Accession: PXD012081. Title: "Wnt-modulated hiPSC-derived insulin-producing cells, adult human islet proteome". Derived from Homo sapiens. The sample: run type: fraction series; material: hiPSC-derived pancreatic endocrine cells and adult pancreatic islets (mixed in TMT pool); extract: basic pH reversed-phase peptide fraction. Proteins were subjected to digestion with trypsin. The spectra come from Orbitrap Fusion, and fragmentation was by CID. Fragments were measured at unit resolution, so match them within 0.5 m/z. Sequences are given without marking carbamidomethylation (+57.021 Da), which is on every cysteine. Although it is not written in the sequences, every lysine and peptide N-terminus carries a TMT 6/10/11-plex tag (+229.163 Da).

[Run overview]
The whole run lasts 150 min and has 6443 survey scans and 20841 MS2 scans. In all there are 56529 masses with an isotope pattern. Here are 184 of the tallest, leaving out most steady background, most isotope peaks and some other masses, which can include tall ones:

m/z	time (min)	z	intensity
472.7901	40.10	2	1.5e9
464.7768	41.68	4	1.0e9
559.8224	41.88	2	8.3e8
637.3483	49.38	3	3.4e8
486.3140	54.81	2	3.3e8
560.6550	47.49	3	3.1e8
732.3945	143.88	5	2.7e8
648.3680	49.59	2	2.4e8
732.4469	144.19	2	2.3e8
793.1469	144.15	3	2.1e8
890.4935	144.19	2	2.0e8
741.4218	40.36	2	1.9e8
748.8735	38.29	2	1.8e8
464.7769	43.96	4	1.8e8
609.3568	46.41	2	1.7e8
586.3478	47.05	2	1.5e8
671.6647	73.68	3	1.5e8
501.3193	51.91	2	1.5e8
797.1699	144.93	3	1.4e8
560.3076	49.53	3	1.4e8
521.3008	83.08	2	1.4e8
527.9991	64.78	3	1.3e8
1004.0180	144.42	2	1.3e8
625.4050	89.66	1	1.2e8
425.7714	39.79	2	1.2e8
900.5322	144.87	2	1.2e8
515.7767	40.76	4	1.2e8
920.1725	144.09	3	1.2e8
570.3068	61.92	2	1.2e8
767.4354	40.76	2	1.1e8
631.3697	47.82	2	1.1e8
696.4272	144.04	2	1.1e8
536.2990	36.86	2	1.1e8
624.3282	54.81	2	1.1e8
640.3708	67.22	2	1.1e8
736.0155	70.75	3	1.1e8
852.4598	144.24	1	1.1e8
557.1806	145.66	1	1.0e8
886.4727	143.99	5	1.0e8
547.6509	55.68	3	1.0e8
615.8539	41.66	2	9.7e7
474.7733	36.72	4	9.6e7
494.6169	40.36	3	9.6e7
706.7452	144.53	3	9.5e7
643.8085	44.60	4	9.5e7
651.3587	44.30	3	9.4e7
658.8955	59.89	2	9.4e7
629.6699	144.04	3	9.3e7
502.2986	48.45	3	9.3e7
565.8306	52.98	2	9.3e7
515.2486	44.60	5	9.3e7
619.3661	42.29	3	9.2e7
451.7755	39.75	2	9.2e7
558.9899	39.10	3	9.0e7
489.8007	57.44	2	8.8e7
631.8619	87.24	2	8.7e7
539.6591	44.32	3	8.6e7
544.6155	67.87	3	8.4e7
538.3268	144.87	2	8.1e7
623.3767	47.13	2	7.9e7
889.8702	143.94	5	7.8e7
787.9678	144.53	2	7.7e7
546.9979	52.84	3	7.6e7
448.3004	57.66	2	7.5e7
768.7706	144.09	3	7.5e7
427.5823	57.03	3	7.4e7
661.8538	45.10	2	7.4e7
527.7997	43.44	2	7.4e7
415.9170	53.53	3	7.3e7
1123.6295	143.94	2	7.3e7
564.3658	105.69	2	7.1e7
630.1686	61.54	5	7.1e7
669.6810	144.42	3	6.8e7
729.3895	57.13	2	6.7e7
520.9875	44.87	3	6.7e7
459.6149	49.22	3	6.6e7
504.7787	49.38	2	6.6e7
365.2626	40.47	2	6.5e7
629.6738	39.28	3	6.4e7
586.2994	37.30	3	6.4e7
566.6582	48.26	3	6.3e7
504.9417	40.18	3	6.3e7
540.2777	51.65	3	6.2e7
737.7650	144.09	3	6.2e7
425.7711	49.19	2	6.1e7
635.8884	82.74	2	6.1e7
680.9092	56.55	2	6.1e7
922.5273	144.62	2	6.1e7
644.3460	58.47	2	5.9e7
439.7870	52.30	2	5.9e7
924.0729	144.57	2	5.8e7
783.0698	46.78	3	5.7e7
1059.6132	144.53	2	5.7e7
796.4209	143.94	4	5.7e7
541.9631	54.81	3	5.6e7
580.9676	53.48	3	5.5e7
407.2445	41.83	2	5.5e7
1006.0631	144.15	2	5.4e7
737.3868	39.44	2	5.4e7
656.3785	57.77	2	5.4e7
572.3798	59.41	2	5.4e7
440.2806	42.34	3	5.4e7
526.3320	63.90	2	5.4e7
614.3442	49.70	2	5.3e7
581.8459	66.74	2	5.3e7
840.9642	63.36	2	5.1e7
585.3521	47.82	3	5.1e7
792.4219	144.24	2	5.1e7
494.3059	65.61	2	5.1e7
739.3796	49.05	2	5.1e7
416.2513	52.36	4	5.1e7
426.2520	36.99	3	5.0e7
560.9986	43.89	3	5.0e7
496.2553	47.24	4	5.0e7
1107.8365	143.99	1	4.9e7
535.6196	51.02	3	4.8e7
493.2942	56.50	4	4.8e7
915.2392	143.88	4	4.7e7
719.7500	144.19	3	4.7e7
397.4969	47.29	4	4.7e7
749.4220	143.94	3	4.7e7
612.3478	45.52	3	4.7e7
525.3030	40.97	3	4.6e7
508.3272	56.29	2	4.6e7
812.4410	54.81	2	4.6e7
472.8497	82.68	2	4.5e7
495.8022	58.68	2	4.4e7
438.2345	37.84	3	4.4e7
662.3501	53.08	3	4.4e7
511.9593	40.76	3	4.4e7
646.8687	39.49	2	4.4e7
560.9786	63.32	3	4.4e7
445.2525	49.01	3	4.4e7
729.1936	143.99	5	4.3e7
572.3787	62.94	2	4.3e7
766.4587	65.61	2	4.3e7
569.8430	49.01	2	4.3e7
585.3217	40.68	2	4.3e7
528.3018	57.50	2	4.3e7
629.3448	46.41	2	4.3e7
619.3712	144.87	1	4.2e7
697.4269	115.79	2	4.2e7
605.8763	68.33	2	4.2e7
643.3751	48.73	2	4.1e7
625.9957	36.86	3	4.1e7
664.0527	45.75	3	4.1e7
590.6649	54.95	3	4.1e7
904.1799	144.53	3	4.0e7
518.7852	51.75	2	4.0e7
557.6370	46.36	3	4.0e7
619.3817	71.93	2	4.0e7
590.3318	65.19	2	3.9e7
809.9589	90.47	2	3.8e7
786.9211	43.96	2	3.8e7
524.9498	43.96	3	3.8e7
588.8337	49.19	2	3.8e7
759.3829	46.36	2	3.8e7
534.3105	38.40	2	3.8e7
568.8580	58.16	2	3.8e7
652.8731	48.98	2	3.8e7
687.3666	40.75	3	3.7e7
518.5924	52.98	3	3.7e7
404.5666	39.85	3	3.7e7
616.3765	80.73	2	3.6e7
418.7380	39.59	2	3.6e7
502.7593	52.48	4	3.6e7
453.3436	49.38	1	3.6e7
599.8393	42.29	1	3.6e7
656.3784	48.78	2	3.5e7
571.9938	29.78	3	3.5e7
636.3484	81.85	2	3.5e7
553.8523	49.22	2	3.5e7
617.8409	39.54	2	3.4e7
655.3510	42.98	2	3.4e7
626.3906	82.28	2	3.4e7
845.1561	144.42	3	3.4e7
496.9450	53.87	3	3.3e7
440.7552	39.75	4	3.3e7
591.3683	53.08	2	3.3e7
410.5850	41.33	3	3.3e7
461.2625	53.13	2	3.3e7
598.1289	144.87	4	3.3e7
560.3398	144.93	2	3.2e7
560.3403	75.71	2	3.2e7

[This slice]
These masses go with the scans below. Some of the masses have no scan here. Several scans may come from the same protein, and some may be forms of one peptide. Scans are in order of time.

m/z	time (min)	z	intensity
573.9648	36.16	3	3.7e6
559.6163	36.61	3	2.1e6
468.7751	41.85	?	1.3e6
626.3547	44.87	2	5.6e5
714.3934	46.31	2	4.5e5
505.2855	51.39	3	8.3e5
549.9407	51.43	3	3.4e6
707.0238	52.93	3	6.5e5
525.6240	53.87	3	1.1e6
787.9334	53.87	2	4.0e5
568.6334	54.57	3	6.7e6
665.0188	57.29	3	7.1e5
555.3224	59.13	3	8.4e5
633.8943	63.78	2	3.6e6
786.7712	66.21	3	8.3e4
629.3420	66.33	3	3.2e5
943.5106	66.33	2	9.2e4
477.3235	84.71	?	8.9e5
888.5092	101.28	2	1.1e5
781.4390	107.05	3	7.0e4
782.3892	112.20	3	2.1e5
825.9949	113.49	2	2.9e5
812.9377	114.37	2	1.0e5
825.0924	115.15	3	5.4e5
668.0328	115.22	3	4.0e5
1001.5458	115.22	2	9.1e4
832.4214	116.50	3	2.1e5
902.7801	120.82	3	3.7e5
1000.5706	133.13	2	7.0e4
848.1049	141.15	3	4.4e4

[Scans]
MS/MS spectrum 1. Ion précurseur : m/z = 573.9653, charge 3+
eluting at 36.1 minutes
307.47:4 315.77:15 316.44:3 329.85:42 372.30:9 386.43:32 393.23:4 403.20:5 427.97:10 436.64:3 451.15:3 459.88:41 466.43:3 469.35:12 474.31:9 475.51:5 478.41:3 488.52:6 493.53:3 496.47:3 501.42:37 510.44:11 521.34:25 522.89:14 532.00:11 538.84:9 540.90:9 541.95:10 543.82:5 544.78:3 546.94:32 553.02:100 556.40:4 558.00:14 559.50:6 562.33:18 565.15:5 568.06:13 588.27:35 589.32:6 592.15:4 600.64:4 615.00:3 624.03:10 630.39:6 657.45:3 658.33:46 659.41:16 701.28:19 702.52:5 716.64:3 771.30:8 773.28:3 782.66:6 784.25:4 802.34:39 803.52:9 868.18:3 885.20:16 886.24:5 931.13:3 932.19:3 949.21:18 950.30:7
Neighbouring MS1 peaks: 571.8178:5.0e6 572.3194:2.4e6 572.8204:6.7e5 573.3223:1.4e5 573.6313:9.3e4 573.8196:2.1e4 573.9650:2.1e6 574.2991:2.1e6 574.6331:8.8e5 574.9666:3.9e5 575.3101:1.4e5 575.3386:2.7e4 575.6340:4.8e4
Match: YQHLM[Oxidation]TINANNR [firm]
Source protein: SWI/SNF-related matrix-associated actin-dependent regulator of chromatin subfamily A containing DEAD/H box 1 (SMARCAD1, Q9H4L7)
Fragment matches: [(329.85, "b3++"), (386.43, "b4++"), (393.23, "b1+"), (403.20, "y3+"), (459.88, "b5++"), (474.31, "y4+"), (501.42, "b6-H2O++"), (510.44, "b6++"), (521.34, "b2+"), (522.89, "y9-H2O++"), (532.00, "y9++"), (558.00, "b7-H2O++"), (568.06, "p-H2O+++"), (588.27, "y5+"), (589.32, "y5+ iso1"), (624.03, "b8++"), (630.39, "a3+"), (658.33, "b3+"), (701.28, "y6+"), (771.30, "b4+"), (802.34, "y7+"), (803.52, "y7+ iso1")]

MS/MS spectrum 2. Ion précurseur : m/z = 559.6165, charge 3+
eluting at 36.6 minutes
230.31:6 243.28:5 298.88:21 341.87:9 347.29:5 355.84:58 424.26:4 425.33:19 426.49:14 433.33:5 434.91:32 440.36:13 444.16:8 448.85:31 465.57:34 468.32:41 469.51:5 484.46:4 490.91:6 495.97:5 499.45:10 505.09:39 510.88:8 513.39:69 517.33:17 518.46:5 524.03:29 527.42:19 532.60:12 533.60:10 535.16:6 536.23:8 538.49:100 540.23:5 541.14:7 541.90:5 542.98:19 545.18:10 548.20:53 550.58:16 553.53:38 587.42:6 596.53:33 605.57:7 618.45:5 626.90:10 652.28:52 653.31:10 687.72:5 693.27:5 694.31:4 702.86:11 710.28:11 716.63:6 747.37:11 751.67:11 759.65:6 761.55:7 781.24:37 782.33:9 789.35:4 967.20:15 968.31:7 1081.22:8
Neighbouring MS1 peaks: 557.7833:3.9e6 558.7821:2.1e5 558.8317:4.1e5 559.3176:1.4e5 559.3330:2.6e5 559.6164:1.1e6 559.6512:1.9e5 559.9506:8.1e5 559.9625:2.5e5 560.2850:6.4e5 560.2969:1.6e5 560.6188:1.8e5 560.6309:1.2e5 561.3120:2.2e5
Match: THQNWEVQYSR [firm]
Source protein: Protein YIF1A (YIF1A, O95070)
Fragment matches: [(298.88, "b3++"), (355.84, "b4++"), (425.33, "y3+"), (448.85, "b5++"), (468.32, "b2+"), (469.51, "b2+ iso1"), (484.46, "y7++"), (513.39, "b6++"), (536.23, "y4-NH3+"), (596.53, "b3+"), (605.57, "y9++"), (626.90, "b8++"), (652.28, "y5+"), (653.31, "y5+ iso1"), (710.28, "b4+"), (781.24, "y6+"), (782.33, "y6+ iso1")]

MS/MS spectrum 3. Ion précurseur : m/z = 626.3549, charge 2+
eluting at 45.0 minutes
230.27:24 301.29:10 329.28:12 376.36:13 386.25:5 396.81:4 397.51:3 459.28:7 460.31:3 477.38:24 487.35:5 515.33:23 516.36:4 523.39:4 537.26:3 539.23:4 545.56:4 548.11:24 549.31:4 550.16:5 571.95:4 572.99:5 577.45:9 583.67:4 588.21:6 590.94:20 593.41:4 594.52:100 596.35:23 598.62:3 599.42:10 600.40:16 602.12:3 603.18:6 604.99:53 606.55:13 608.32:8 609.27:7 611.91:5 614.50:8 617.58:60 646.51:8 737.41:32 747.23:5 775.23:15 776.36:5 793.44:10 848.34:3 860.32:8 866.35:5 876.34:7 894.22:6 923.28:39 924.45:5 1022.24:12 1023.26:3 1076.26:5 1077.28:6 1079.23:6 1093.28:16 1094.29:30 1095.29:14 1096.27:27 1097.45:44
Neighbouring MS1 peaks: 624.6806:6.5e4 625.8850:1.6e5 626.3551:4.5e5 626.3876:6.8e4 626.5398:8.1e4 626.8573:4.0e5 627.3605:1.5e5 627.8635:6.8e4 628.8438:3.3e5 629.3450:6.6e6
Match: VGEMETK [firm]
Source protein: KH domain-containing RNA-binding protein QKI (QKI, Q96PU8)
Fragment matches: [(301.29, "a1+"), (329.28, "b1+"), (376.36, "y1+"), (386.25, "b2+"), (459.28, "y2-H2O+"), (477.38, "y2+"), (487.35, "a3+"), (515.33, "b3+"), (516.36, "b3+ iso1"), (606.55, "y3+"), (617.58, "p-H2O++"), (646.51, "b4+"), (737.41, "y4+"), (876.34, "b6+")]

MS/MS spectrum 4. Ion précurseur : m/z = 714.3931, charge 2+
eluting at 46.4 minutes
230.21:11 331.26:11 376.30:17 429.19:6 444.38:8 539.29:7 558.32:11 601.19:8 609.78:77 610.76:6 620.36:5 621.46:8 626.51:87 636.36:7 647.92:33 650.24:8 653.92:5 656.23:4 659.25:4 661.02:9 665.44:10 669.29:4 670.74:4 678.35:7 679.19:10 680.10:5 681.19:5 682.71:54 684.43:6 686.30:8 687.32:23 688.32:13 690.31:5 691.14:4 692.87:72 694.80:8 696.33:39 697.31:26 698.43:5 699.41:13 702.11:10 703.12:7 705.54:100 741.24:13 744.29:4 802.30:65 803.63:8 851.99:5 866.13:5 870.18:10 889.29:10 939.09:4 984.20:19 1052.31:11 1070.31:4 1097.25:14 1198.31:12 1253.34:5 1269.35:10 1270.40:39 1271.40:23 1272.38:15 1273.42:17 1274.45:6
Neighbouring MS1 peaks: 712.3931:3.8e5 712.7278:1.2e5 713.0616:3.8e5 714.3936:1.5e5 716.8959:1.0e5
Match: TLNEDSYK [firm]
Source protein: 14-3-3 protein theta (YWHAQ, P27348) (or a close relative)
Fragment matches: [(331.26, "b1+"), (376.30, "y1+"), (444.38, "b2+"), (539.29, "y2+"), (558.32, "b3+"), (626.51, "y3+"), (659.25, "a4+"), (669.29, "b4-H2O+"), (687.32, "b4+"), (688.32, "b4+ iso1"), (705.54, "p-H2O++"), (741.24, "y4+"), (802.30, "b5+"), (870.18, "y5+"), (889.29, "b6+"), (984.20, "y6+"), (1052.31, "b7+"), (1097.25, "y7+")]

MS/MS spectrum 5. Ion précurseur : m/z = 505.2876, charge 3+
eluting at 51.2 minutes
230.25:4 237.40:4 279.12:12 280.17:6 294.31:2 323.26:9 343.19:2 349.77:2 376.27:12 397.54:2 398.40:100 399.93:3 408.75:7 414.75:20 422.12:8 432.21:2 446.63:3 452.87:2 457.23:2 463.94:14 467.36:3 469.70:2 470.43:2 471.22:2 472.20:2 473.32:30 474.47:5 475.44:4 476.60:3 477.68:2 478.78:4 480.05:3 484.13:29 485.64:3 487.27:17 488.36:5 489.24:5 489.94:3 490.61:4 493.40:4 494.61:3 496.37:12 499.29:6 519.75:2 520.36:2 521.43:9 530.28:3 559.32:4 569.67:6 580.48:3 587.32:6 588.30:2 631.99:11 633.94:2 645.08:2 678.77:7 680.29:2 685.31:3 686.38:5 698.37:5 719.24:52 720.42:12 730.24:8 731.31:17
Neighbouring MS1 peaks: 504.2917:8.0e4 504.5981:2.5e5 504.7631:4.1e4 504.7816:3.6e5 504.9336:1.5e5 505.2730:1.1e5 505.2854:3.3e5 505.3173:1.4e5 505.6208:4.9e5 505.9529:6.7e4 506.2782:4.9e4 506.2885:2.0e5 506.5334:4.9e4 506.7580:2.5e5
Match: TNPRNNDPK [speculative]
Source protein: Gamma-interferon-inducible protein 16 (IFI16, Q16666), if the peptide is right
Fragment matches: [(376.27, "y1+"), (463.94, "b6++"), (473.32, "y2+"), (474.47, "y2+ iso1"), (487.27, "y6++"), (521.43, "b7++"), (698.37, "b4+")]

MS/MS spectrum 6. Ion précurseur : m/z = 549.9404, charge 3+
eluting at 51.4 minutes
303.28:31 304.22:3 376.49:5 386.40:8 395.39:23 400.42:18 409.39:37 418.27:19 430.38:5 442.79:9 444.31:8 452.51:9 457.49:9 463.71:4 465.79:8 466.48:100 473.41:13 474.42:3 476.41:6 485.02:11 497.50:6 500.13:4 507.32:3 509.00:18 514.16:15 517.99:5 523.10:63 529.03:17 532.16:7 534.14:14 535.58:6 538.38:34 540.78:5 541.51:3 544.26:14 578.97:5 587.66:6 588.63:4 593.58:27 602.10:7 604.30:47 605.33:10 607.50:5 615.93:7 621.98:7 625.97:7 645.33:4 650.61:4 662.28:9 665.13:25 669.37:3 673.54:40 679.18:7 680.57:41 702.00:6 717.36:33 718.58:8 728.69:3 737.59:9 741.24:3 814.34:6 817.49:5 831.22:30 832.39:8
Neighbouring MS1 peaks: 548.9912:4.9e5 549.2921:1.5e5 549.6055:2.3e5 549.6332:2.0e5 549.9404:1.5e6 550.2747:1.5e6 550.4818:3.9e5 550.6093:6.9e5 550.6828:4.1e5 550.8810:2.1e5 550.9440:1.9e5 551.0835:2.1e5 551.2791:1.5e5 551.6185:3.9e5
Match: EAYSHNLWDGAR [firm]
Source protein: DGAT1/2-independent enzyme synthesizing storage lipids (TMEM68, Q96MH6)
Fragment matches: [(303.28, "y3+"), (409.39, "b5++"), (418.27, "y4+"), (430.38, "b2+"), (457.49, "b6-H2O++"), (466.48, "b6++"), (485.02, "y8++"), (523.10, "b7++"), (544.26, "p-H2O+++"), (604.30, "y5+"), (605.33, "y5+ iso1"), (615.93, "b8++"), (645.33, "y11++"), (673.54, "b9++"), (680.57, "b4+"), (702.00, "b10++"), (717.36, "y6+"), (737.59, "b11++"), (817.49, "b5+")]

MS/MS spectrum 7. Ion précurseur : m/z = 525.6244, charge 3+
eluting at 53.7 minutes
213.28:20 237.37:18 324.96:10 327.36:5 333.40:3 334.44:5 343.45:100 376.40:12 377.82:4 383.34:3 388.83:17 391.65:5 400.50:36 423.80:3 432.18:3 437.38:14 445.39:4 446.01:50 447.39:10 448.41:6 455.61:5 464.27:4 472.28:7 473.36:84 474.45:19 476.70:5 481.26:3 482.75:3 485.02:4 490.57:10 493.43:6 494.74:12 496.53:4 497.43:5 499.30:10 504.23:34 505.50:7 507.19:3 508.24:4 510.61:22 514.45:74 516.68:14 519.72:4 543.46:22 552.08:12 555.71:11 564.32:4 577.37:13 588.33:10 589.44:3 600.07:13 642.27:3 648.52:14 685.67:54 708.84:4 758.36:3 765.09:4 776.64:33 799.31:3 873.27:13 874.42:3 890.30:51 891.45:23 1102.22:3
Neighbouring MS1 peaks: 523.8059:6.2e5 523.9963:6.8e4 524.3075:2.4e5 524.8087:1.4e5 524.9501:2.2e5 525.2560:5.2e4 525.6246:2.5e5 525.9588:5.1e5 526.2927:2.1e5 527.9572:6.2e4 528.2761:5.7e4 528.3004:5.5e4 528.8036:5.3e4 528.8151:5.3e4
Match: AFEAQNPDPK [firm]
Source protein: 2-(3-amino-3-carboxypropyl)histidine synthase subunit 2 (DPH2, Q9BQC3)
Fragment matches: [(237.37, "y2++"), (324.96, "b4++"), (343.45, "y4++"), (376.40, "y1+"), (388.83, "b5++"), (400.50, "y5++"), (446.01, "b6++"), (464.27, "y6++"), (473.36, "y2+"), (474.45, "y2+ iso1"), (494.74, "b7++"), (552.08, "b8++"), (564.32, "y8++"), (577.37, "b3+"), (588.33, "y3+"), (589.44, "y3+ iso1"), (648.52, "b4+"), (685.67, "y4+"), (776.64, "b5+")]

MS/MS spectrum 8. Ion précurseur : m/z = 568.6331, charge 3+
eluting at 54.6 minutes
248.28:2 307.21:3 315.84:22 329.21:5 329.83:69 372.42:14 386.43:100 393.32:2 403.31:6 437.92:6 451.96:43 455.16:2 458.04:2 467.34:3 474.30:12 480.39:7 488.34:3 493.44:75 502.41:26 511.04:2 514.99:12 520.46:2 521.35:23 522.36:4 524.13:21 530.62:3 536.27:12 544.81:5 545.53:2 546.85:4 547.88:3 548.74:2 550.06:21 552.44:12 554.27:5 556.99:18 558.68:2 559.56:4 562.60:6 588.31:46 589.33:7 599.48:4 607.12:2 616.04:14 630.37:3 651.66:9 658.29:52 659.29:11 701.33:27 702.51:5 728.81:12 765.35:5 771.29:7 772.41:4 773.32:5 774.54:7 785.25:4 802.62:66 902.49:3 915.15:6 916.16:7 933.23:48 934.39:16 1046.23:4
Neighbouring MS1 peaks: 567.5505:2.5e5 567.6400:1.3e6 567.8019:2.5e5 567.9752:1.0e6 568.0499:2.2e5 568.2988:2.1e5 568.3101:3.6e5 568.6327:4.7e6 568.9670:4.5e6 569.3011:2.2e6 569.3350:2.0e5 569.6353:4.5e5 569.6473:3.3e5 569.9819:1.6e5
Against scan 1, the neutral mass is about 16.00 Da lighter. The peaks in common include that scan's b3+, b3++, b4++, y3+, y4+, y5+, y6+ and y7+. Shifted by that mass, divided by the ion's charge: that scan's b5++ to 451.96, b6++ to 502.41, b8++ to 616.04, y9++ to 524.13.
Match: YQHLMTINANNR [firm]
Source protein: SWI/SNF-related matrix-associated actin-dependent regulator of chromatin subfamily A containing DEAD/H box 1 (SMARCAD1, Q9H4L7)
Fragment matches: [(329.83, "b3++"), (386.43, "b4++"), (393.32, "b1+"), (403.31, "y3+"), (451.96, "b5++"), (467.34, "y8++"), (474.30, "y4+"), (493.44, "a2+ or b6-H2O++"), (502.41, "b6++"), (514.99, "y9-H2O++"), (521.35, "b2+"), (522.36, "b2+ iso1"), (524.13, "y9++"), (550.06, "b7-H2O++"), (588.31, "y5+"), (589.33, "y5+ iso1"), (616.04, "b8++"), (630.37, "a3+"), (651.66, "b9++"), (658.29, "b3+"), (659.29, "b3+ iso1"), (701.33, "y6+"), (702.51, "y6+ iso1"), (802.62, "y7+"), (902.49, "b5+"), (933.23, "y8+"), (934.39, "y8+ iso1")]

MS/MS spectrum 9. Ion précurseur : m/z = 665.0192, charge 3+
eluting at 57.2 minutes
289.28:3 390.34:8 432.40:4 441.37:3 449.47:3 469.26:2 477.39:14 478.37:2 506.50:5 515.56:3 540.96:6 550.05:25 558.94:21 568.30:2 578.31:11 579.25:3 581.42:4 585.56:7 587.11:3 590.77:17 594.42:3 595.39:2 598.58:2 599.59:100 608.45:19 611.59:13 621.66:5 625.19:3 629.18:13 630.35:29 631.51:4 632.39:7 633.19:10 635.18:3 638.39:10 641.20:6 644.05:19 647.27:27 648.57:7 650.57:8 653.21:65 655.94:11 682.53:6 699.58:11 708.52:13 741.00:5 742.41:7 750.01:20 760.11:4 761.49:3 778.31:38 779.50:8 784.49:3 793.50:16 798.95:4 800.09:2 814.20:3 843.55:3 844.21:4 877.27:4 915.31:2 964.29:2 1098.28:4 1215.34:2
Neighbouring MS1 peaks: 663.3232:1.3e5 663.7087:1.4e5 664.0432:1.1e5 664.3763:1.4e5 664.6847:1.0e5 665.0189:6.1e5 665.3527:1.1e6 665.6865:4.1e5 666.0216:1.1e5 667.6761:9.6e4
Match: TTPTPSTNSVLSTSTNR [firm]
Source protein: Serine/threonine-protein kinase MARK2 (MARK2, Q7KZI7)
Fragment matches: [(289.28, "y2+"), (390.34, "y3+"), (432.40, "b2+"), (477.39, "y4+"), (478.37, "y4+ iso1"), (550.05, "b9-H2O++"), (558.94, "b9++"), (578.31, "y5+"), (579.25, "y5+ iso1"), (590.77, "y11++"), (599.59, "b10-H2O++"), (608.45, "b10++"), (630.35, "b4+"), (631.51, "b4+ iso1"), (647.27, "y6-H2O+"), (655.94, "b11-H2O++"), (682.53, "y13++"), (699.58, "b12-H2O++ or a5+"), (708.52, "b12++"), (750.01, "b13-H2O++"), (761.49, "y7-NH3+"), (778.31, "y7+"), (779.50, "y7+ iso1"), (793.50, "b14-H2O++")]

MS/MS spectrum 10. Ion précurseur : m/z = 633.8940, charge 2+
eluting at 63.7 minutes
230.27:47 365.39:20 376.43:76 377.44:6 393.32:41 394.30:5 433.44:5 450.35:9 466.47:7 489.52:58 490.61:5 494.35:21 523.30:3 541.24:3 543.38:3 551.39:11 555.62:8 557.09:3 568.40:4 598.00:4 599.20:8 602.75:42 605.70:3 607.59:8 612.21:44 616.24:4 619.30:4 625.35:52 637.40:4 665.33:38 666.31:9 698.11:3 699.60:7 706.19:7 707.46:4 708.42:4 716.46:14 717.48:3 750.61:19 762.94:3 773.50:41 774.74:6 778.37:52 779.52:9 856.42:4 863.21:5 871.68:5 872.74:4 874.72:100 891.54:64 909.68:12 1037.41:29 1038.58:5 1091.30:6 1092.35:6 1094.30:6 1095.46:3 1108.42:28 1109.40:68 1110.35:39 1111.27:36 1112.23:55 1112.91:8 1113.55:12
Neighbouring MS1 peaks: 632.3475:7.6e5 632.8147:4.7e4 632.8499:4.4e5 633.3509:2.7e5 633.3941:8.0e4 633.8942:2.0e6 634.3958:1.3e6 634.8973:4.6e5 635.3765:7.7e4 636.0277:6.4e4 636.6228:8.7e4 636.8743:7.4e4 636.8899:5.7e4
Match: YTGNIIK [firm]
Source protein: Serine palmitoyltransferase 2 (SPTLC2, O15270)
Fragment matches: [(365.39, "a1+"), (376.43, "y1+"), (377.44, "y1+ iso1"), (393.32, "b1+"), (394.30, "b1+ iso1"), (466.47, "a2+"), (489.52, "y2+"), (490.61, "y2+ iso1"), (494.35, "b2+"), (523.30, "a3+"), (551.39, "b3+"), (602.75, "y3+"), (625.35, "p-H2O++"), (637.40, "a4+"), (665.33, "b4+"), (666.31, "b4+ iso1"), (699.60, "y4-NH3+"), (716.46, "y4+"), (717.48, "y4+ iso1"), (773.50, "y5+"), (778.37, "b5+"), (779.52, "b5+ iso1"), (874.72, "y6+"), (891.54, "b6+")]

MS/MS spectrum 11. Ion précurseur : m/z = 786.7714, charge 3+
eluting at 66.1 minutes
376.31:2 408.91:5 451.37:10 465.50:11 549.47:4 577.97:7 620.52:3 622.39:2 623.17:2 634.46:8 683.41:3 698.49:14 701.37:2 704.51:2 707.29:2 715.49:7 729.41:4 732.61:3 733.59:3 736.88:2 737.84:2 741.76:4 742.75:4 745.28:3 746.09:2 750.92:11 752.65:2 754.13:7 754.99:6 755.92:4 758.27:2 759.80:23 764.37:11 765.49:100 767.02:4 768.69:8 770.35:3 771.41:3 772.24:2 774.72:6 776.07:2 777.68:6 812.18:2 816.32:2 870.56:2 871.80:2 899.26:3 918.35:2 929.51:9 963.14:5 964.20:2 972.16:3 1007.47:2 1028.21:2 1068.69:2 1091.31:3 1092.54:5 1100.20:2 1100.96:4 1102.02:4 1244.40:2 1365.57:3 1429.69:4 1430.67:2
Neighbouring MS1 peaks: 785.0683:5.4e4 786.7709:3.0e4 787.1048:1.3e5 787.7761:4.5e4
Match: DKNIPAGLQSM[Oxidation]NQALQR [firm]
Source protein: Rab-like protein 6 (RABL6, Q3YEC7)
Fragment matches: [(408.91, "b3++"), (465.50, "b4++"), (549.47, "b6++"), (577.97, "b7++"), (634.46, "b8++"), (698.49, "b9++"), (715.49, "y13++"), (729.41, "y6+"), (929.51, "b4+"), (972.16, "b14++"), (1007.47, "y16++"), (1092.54, "b16++"), (1429.69, "y13+"), (1430.67, "y13+ iso1")]

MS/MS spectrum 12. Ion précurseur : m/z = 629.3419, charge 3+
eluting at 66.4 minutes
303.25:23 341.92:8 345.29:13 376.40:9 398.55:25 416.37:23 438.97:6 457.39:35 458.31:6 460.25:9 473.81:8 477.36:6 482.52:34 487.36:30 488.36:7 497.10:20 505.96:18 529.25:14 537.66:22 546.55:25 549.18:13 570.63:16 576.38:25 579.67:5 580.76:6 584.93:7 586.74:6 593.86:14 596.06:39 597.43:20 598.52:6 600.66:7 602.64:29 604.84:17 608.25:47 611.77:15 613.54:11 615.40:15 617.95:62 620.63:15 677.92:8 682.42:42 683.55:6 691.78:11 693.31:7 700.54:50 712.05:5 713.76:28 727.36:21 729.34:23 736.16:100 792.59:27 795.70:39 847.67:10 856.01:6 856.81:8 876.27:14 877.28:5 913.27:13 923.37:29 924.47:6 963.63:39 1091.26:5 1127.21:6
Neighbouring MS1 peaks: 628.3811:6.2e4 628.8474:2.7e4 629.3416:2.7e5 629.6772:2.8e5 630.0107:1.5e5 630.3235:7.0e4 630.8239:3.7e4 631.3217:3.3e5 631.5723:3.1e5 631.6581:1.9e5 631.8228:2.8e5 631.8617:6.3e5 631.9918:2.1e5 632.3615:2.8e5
Compared with scan 11, the neutral mass is about 472.29 Da lighter. Shared peaks include scan 11's y6+. Moved by the same mass, divided by the ion's charge: that scan's b4+ to 457.39 (b2+ here), b14++ to 736.16 (b12++ here), b16++ to 856.81 (b14++ here).
Match: NIPAGLQSM[Oxidation]NQALQR [firm]
Source protein: Rab-like protein 6 (RABL6, Q3YEC7)
Fragment matches: [(303.25, "y2+"), (416.37, "y3+"), (438.97, "y7++"), (457.39, "b2+"), (458.31, "b2+ iso1"), (482.52, "y8++"), (487.36, "y4+"), (488.36, "y4+ iso1"), (497.10, "b8-H2O++"), (505.96, "b8++"), (546.55, "y9++"), (570.63, "b9-H2O++"), (579.67, "b9++"), (597.43, "y5-H2O+ or a4+"), (615.40, "y5+"), (682.42, "b5+"), (683.55, "b5+ iso1"), (700.54, "b11++"), (729.34, "y6+"), (736.16, "b12++"), (792.59, "b13++"), (795.70, "b6+"), (847.67, "b14-H2O++"), (856.81, "b14++"), (963.63, "y8+")]

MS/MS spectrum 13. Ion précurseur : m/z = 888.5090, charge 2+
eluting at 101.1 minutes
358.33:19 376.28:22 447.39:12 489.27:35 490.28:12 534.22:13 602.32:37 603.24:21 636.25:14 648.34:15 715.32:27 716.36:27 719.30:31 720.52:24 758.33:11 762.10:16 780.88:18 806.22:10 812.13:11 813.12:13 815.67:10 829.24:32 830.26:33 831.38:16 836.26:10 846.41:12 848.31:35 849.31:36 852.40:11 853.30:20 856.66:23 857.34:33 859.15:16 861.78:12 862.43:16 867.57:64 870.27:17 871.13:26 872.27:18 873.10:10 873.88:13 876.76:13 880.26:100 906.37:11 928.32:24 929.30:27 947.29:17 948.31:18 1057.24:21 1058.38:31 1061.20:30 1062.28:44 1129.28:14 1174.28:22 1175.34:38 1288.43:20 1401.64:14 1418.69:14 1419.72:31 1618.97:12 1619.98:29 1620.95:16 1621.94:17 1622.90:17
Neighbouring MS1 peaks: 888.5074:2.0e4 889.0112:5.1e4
Match: QMLLNVEANSAK [firm]
Source protein: Fibronectin type III and SPRY domain-containing protein 1 (FSD1, Q9BTV5)
Fragment matches: [(358.33, "b1+ or y1-H2O+"), (376.28, "y1+"), (447.39, "y2+"), (489.27, "b2+"), (490.28, "b2+ iso1"), (534.22, "y3+"), (602.32, "b3+"), (648.34, "y4+"), (715.32, "b4+"), (719.30, "y5+"), (812.13, "b5-NH3+"), (829.24, "b5+"), (848.31, "y6+"), (880.26, "p-NH3++"), (928.32, "b6+"), (929.30, "y7-H2O+"), (947.29, "y7+"), (1061.20, "y8+"), (1174.28, "y9+"), (1401.64, "y11-NH3+"), (1418.69, "y11+")]

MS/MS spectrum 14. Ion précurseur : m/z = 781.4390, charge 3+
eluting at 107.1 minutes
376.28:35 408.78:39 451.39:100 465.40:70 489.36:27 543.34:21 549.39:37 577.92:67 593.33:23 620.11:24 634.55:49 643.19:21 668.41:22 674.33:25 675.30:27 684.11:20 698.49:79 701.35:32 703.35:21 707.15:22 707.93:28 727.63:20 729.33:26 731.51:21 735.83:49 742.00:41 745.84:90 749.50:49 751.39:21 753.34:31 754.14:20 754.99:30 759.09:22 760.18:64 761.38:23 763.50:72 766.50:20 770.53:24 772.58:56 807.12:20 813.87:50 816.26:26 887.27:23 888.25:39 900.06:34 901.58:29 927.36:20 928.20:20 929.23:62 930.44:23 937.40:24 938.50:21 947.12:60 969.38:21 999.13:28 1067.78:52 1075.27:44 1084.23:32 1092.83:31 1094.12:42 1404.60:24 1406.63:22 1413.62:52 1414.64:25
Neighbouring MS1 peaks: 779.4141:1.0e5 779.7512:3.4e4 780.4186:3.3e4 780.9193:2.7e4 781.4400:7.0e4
Relative to scan 11, the neutral mass is about 16.00 Da lighter. Recurring here: that scan's b3++, b4+, b6++, b7++, b8++, b9++ and y6+. Moved by the same mass, divided by the ion's charge: that scan's b16++ to 1084.23, y13+ to 1413.62, y13++ to 707.15, y16++ to 999.13.
Match: DKNIPAGLQSMNQALQR [firm]
Source protein: Rab-like protein 6 (RABL6, Q3YEC7)
Fragment matches: [(408.78, "b3++"), (549.39, "b6++"), (577.92, "b7++"), (634.55, "b8++"), (674.33, "a2+"), (684.11, "b2-H2O+"), (698.49, "b9++"), (707.15, "y13++"), (729.33, "y6+"), (742.00, "b10++"), (763.50, "y14++"), (807.12, "b11++"), (816.26, "b3+"), (928.20, "b13++"), (929.23, "b4+"), (947.12, "y8+"), (999.13, "y16++"), (1075.27, "y9+"), (1084.23, "b16++"), (1413.62, "y13+"), (1414.64, "y13+ iso1")]

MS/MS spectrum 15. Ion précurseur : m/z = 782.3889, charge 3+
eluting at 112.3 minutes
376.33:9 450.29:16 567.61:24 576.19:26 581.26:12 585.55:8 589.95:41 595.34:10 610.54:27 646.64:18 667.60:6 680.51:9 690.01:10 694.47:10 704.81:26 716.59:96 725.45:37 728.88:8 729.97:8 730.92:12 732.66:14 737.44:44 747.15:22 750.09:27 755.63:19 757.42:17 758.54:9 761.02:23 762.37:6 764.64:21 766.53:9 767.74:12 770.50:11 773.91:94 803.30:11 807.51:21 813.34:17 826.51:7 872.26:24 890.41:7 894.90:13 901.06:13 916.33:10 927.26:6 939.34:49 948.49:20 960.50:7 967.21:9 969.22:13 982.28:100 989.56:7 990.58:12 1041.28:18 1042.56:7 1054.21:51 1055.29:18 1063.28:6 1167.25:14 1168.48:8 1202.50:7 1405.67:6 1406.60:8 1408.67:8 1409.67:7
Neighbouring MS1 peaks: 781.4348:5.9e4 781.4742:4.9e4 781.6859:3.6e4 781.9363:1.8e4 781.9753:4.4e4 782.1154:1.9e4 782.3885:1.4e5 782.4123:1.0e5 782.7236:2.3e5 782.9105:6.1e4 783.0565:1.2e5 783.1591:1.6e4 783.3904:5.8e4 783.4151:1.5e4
Match: NLQLDNNHISCIEDGAFR [firm]
Source protein: Slit homolog 3 protein (SLIT3, O75094)
Fragment matches: [(450.29, "y4+"), (589.95, "b8++"), (646.64, "b9++"), (690.01, "b10++"), (766.53, "y13++"), (813.34, "b5+"), (826.51, "b12++"), (927.26, "b6+"), (939.34, "b14-H2O++"), (948.49, "b14++"), (967.21, "y8+"), (1041.28, "b7+"), (1054.21, "y9+"), (1055.29, "y9+ iso1"), (1167.25, "y10+")]

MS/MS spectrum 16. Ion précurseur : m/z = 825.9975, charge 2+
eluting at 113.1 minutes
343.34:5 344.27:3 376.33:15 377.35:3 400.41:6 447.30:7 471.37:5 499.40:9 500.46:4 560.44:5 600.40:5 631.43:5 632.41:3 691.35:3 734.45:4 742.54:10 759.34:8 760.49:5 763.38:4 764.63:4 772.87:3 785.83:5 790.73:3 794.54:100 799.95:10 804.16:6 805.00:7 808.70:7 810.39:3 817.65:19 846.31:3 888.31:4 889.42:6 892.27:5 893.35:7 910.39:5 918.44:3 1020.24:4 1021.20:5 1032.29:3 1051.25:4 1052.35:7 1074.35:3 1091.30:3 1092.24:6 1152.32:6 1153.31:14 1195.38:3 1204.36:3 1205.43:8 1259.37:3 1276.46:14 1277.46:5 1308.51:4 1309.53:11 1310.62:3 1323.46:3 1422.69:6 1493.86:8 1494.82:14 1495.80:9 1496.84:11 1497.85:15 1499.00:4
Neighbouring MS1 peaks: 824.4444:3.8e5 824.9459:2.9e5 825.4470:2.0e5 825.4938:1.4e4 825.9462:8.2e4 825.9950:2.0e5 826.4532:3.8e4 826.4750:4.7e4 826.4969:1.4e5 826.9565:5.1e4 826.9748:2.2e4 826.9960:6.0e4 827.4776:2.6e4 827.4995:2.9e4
Match: LGVTYEQALAK [firm]
Source protein: Microtubule-associated protein 2 (MAP2, P11137)
Fragment matches: [(343.34, "b1+"), (376.33, "y1+"), (377.35, "y1+ iso1"), (400.41, "b2+"), (447.30, "y2+"), (471.37, "a3+"), (499.40, "b3+"), (500.46, "b3+ iso1"), (560.44, "y3+"), (600.40, "b4+"), (631.43, "y4+"), (742.54, "y5-NH3+"), (763.38, "b5+")]

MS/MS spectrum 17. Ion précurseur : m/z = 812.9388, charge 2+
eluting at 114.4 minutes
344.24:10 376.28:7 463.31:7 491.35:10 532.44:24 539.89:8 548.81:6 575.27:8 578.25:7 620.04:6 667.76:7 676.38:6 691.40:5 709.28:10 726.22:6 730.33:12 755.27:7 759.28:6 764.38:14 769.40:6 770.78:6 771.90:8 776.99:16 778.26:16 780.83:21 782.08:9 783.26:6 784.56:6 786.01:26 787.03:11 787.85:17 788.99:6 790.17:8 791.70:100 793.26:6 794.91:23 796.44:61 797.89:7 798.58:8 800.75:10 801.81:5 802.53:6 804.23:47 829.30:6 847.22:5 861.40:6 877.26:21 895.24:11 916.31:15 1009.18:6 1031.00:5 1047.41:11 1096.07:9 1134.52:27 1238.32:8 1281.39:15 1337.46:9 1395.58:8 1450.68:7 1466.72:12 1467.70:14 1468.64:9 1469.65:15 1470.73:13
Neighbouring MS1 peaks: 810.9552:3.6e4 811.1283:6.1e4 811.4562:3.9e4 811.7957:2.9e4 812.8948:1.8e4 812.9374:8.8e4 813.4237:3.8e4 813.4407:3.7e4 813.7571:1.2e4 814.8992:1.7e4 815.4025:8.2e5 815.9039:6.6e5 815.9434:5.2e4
Match: NFSMSVNSAAVLR [firm]
Source protein: GRB10-interacting GYF protein 2 (GIGYF2, Q6Y7W6)
Fragment matches: [(344.24, "b1+"), (463.31, "a2+"), (491.35, "b2+"), (578.25, "b3+"), (691.40, "b4-H2O+"), (709.28, "b4+"), (730.33, "y7+"), (778.26, "b5-H2O+"), (796.44, "b5+"), (804.23, "p-H2O++"), (829.30, "y8+"), (877.26, "b6-H2O+"), (895.24, "b6+"), (916.31, "y9+"), (1047.41, "y10+"), (1134.52, "y11+"), (1238.32, "b10+"), (1281.39, "y12+"), (1337.46, "b11+"), (1450.68, "b12+")]

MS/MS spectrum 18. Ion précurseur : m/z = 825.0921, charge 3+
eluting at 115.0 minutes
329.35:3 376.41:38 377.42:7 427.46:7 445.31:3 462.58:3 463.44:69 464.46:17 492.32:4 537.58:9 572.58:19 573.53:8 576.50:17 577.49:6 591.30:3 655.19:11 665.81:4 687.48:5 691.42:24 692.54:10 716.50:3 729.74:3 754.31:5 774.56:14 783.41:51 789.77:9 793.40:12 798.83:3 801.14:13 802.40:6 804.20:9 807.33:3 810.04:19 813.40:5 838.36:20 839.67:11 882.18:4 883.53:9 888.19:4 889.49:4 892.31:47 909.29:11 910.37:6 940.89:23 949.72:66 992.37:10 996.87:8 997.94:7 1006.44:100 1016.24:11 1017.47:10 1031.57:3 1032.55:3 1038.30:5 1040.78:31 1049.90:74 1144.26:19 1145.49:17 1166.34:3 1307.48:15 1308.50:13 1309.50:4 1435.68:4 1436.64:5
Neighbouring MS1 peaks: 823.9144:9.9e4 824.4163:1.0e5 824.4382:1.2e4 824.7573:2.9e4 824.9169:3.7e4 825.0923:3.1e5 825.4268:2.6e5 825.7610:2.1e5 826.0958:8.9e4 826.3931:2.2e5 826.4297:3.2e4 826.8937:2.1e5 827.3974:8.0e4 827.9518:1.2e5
Match: QTIDNSQGAYQEAFDISK [firm]
Source protein: 14-3-3 protein theta (YWHAQ, P27348)
Fragment matches: [(376.41, "y1+"), (377.42, "y1+ iso1"), (463.44, "y2+"), (464.46, "y2+ iso1"), (572.58, "b9++"), (576.50, "y3+"), (577.49, "y3+ iso1"), (691.42, "y4+"), (692.54, "y4+ iso1"), (793.40, "y12++"), (801.14, "b5+"), (838.36, "y5+"), (888.19, "b6+"), (892.31, "b14++"), (909.29, "y6+"), (910.37, "y6+ iso1"), (949.72, "b15++"), (996.87, "b16-H2O++"), (1006.44, "b16++"), (1016.24, "b7+"), (1038.30, "y7+"), (1040.78, "b17-H2O++"), (1049.90, "b17++"), (1144.26, "b9+"), (1166.34, "y8+"), (1307.48, "b10+"), (1308.50, "b10+ iso1"), (1435.68, "b11+")]

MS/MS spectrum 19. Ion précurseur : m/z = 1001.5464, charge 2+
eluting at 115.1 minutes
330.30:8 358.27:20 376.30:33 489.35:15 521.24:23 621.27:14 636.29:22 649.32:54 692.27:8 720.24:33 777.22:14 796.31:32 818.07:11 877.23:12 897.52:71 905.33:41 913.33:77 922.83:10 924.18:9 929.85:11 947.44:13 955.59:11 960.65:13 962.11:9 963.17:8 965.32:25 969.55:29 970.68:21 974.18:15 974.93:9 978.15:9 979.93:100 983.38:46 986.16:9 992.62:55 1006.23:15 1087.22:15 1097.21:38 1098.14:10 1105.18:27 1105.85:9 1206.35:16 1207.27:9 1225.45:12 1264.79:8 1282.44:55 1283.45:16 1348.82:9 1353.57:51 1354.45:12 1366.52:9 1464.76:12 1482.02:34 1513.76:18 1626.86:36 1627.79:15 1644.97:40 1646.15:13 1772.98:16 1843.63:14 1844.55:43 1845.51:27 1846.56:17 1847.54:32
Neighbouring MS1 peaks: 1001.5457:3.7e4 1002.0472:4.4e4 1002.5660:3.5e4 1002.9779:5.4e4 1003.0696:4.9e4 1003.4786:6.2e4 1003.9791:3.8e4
Match: QYQAGQTVTCFLK [firm]
Source protein: Protein RRP5 homolog (PDCD11, Q14690)
Fragment matches: [(330.30, "a1+"), (358.27, "b1+ or y1-H2O+"), (376.30, "y1+"), (489.35, "y2+"), (521.24, "b2+"), (621.27, "a3+"), (636.29, "y3+"), (649.32, "b3+"), (692.27, "a4+"), (720.24, "b4+"), (777.22, "b5+"), (796.31, "y4+"), (897.52, "y5+"), (905.33, "b6+"), (992.62, "p-H2O++"), (1006.23, "b7+"), (1097.21, "y7+"), (1098.14, "y7+ iso1"), (1206.35, "b9+"), (1207.27, "b9+ iso1"), (1225.45, "y8+"), (1264.79, "y9-H2O+"), (1282.44, "y9+"), (1283.45, "y9+ iso1"), (1353.57, "y10+"), (1354.45, "y10+ iso1"), (1366.52, "b10+"), (1482.02, "y11+"), (1513.76, "b11+"), (1626.86, "b12+"), (1627.79, "b12+ iso1"), (1644.97, "y12+"), (1646.15, "y12+ iso1")]

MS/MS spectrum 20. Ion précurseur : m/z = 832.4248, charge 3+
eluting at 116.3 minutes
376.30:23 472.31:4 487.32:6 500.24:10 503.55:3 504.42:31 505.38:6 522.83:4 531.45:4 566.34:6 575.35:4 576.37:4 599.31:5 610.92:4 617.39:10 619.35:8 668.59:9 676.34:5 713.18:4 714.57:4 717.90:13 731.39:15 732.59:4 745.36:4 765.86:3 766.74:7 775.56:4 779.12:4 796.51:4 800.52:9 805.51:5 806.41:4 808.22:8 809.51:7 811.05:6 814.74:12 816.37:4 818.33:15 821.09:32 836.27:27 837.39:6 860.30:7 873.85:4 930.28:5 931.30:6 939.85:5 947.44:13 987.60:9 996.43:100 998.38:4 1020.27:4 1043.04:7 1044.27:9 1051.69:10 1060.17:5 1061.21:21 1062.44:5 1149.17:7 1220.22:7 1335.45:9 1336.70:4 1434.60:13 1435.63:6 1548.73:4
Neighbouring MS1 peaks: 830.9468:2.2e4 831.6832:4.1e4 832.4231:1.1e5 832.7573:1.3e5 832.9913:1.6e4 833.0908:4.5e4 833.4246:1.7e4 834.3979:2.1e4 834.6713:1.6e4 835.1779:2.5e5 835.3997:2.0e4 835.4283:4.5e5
Match: ELFGCPSEADVNSENLQK [firm]
Source protein: Xylosyl- and glucuronyltransferase LARGE1 (LARGE1, O95461)
Fragment matches: [(376.30, "y1+"), (472.31, "b2+"), (487.32, "y2-NH3+"), (504.42, "y2+"), (505.38, "y2+ iso1"), (531.45, "y7++"), (599.31, "y3-H2O+"), (610.92, "b9++"), (617.39, "y3+"), (619.35, "b3+"), (668.59, "b10++"), (676.34, "b4+"), (717.90, "b11++"), (731.39, "y4+"), (765.86, "b12-H2O++"), (818.33, "b13++ or b5-H2O+"), (836.27, "b5+"), (837.39, "b5+ iso1"), (860.30, "y5+"), (873.85, "b14-H2O++"), (939.85, "b15++"), (947.44, "y6+"), (987.60, "b16-H2O++"), (996.43, "b16++"), (1020.27, "b7+"), (1051.69, "b17-H2O++"), (1335.45, "b10+"), (1434.60, "b11+"), (1435.63, "b11+ iso1"), (1548.73, "b12+")]

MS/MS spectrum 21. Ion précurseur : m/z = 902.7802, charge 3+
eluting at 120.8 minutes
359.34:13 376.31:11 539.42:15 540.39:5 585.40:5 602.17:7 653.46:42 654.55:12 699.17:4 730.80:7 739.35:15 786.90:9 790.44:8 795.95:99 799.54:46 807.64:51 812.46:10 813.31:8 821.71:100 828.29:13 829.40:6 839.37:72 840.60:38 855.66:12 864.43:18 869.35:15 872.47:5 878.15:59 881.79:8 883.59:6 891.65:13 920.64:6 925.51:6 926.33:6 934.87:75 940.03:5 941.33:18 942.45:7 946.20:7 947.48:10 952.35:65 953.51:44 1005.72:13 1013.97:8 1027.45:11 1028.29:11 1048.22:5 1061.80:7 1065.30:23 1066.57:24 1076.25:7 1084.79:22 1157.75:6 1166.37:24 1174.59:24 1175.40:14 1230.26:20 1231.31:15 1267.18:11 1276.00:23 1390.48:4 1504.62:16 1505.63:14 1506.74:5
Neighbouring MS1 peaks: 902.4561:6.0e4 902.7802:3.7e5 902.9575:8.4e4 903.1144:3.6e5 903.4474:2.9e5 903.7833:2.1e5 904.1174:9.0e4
Match: EPENEISSDCNHLLWNYK [firm]
Source protein: Golgi apparatus protein 1 (GLG1, Q92896)
Fragment matches: [(359.34, "b1+ or y1-NH3+"), (376.31, "y1+"), (539.42, "y2+"), (540.39, "y2+ iso1"), (585.40, "b3+"), (653.46, "y3+"), (654.55, "y3+ iso1"), (699.17, "b4+"), (739.35, "y9++"), (795.95, "y10++"), (812.46, "b12-H2O++"), (821.71, "b12++"), (828.29, "b5+"), (829.40, "b5+ iso1"), (839.37, "y4+"), (869.35, "b13-NH3++ or b13-H2O++"), (878.15, "b13++"), (883.59, "y12++"), (925.51, "b14-H2O++"), (934.87, "b14++"), (940.03, "y13++"), (941.33, "b6+"), (942.45, "b6+ iso1"), (952.35, "y5+"), (953.51, "y5+ iso1"), (1027.45, "b15++"), (1028.29, "b7+"), (1061.80, "y15++"), (1065.30, "y6+"), (1084.79, "b16++"), (1174.59, "y17++"), (1230.26, "b9+"), (1231.31, "b9+ iso1"), (1390.48, "b10+"), (1504.62, "b11+"), (1505.63, "b11+ iso1")]

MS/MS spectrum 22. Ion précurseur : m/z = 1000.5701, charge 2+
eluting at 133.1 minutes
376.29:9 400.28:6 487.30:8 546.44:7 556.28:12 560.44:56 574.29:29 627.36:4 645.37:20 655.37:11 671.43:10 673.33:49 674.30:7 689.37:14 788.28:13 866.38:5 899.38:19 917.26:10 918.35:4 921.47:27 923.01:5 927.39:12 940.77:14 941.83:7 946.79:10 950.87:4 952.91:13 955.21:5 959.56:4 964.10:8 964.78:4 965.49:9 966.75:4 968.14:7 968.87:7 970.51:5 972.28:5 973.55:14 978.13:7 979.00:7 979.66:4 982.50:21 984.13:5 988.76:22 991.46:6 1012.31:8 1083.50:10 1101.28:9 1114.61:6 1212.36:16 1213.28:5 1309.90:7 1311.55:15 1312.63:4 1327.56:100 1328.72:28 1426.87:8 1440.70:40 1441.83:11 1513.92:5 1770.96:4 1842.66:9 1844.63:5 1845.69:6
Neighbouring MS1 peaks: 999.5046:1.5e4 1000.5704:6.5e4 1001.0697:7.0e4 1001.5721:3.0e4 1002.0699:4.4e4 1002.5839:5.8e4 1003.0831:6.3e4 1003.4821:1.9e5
Match: GLSSVPEIAEVEPSK [firm]
Source protein: Microtubule-associated protein 2 (MAP2, P11137)
Fragment matches: [(376.29, "y1+"), (400.28, "b2+"), (487.30, "b3+"), (556.28, "b4-H2O+"), (560.44, "y3+"), (574.29, "b4+"), (645.37, "a5+"), (655.37, "b5-H2O+"), (673.33, "b5+"), (674.30, "b5+ iso1"), (689.37, "y4+"), (788.28, "y5+"), (899.38, "b7+"), (917.26, "y6+"), (918.35, "y6+ iso1"), (970.51, "y7-H2O+"), (991.46, "p-H2O++"), (1012.31, "b8+"), (1083.50, "b9+"), (1101.28, "y8+"), (1212.36, "b10+"), (1213.28, "b10+ iso1"), (1311.55, "b11+"), (1312.63, "b11+ iso1"), (1327.56, "y10+"), (1328.72, "y10+ iso1"), (1426.87, "y11+"), (1440.70, "b12+"), (1441.83, "b12+ iso1")]

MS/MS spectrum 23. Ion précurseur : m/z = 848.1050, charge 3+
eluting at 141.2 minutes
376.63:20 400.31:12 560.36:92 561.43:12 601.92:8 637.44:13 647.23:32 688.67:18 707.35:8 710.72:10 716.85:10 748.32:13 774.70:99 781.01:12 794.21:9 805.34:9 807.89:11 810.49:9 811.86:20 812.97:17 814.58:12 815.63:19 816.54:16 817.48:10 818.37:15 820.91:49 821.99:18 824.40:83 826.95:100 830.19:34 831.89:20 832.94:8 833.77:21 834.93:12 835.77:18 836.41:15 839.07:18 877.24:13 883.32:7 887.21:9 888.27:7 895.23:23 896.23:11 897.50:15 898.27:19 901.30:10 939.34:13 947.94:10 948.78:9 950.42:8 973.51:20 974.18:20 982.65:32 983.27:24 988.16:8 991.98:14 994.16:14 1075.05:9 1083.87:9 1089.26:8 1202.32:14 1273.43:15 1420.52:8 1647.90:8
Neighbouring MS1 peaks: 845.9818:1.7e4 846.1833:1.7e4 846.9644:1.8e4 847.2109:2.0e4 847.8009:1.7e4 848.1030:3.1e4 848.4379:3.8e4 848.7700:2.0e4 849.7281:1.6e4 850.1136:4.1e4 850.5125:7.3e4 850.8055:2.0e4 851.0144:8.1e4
Match: VAPADGFSDLAM[Oxidation]QVM[Oxidation]TSPSK [firm]
Source protein: Golgi apparatus protein 1 (GLG1, Q92896)
Fragment matches: [(400.31, "b2+"), (560.36, "y3+"), (561.43, "y3+ iso1"), (601.92, "b10++"), (637.44, "b11++"), (647.23, "y4+"), (710.72, "b12++"), (748.32, "y5+"), (774.70, "b13++"), (824.40, "b14++"), (877.24, "y6-H2O+"), (887.21, "b7+"), (895.23, "y6+"), (896.23, "y6+ iso1"), (898.27, "b15++"), (939.34, "b16-H2O++"), (974.18, "b8+"), (982.65, "b17-H2O++"), (988.16, "y16++"), (991.98, "b17++"), (1075.05, "b19-H2O++"), (1083.87, "b19++"), (1089.26, "b9+"), (1202.32, "b10+"), (1273.43, "b11+"), (1420.52, "b12+")]

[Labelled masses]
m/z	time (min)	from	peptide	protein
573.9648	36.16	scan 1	YQHLM[Oxidation]TINANNR	SMARCAD1
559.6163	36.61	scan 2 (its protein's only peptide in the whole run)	THQNWEVQYSR	YIF1A (rests on one peptide)
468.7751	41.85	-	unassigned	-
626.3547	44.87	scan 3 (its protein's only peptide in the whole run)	VGEMETK	QKI (rests on one peptide)
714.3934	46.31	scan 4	TLNEDSYK	YWHAQ (or a close relative)
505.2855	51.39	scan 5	TNPRNNDPK (only a guess)	IFI16, if the peptide is right
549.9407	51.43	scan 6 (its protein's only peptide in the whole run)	EAYSHNLWDGAR	TMEM68 (rests on one peptide)
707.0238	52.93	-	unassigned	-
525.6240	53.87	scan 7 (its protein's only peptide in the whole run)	AFEAQNPDPK	DPH2 (rests on one peptide)
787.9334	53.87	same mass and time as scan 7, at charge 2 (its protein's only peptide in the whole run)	AFEAQNPDPK	DPH2 (rests on one peptide)
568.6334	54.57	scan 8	YQHLMTINANNR	SMARCAD1
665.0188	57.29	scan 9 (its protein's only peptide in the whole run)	TTPTPSTNSVLSTSTNR	MARK2 (rests on one peptide)
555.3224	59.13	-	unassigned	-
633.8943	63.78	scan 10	YTGNIIK	SPTLC2
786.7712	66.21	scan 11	DKNIPAGLQSM[Oxidation]NQALQR	RABL6
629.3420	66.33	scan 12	NIPAGLQSM[Oxidation]NQALQR	RABL6
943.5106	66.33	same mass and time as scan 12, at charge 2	NIPAGLQSM[Oxidation]NQALQR	RABL6
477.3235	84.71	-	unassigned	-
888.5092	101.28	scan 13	QMLLNVEANSAK	FSD1
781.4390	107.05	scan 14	DKNIPAGLQSMNQALQR	RABL6
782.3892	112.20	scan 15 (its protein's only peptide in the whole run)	NLQLDNNHISCIEDGAFR	SLIT3 (rests on one peptide)
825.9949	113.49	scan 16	LGVTYEQALAK	MAP2
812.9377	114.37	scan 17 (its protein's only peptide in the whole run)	NFSMSVNSAAVLR	GIGYF2 (rests on one peptide)
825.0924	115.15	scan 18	QTIDNSQGAYQEAFDISK	YWHAQ
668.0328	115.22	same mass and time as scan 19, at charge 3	QYQAGQTVTCFLK	PDCD11
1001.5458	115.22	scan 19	QYQAGQTVTCFLK	PDCD11
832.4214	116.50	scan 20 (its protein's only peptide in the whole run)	ELFGCPSEADVNSENLQK	LARGE1 (rests on one peptide)
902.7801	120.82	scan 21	EPENEISSDCNHLLWNYK	GLG1
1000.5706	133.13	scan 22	GLSSVPEIAEVEPSK	MAP2
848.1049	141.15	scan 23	VAPADGFSDLAM[Oxidation]QVM[Oxidation]TSPSK	GLG1

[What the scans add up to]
- Scans 4 and 18: 2 peptides of 14-3-3 protein theta (YWHAQ, P27348). These scans cover residues 140-157 and 205-212 of its 245 residues. 1 of the peptides could also come from a close relative.
- Scans 11, 12 and 14: 2 peptides of Rab-like protein 6 (RABL6, Q3YEC7). These scans cover residues 18-34 of its 729 residues.
- Scans 16 and 22: 2 peptides of Microtubule-associated protein 2 (MAP2, P11137). These scans cover residues 992-1002 and 1018-1032 of its 1827 residues.
- Scans 21 and 23: 2 peptides of Golgi apparatus protein 1 (GLG1, Q92896). These scans cover residues 146-163 and 1125-1144 of its 1179 residues.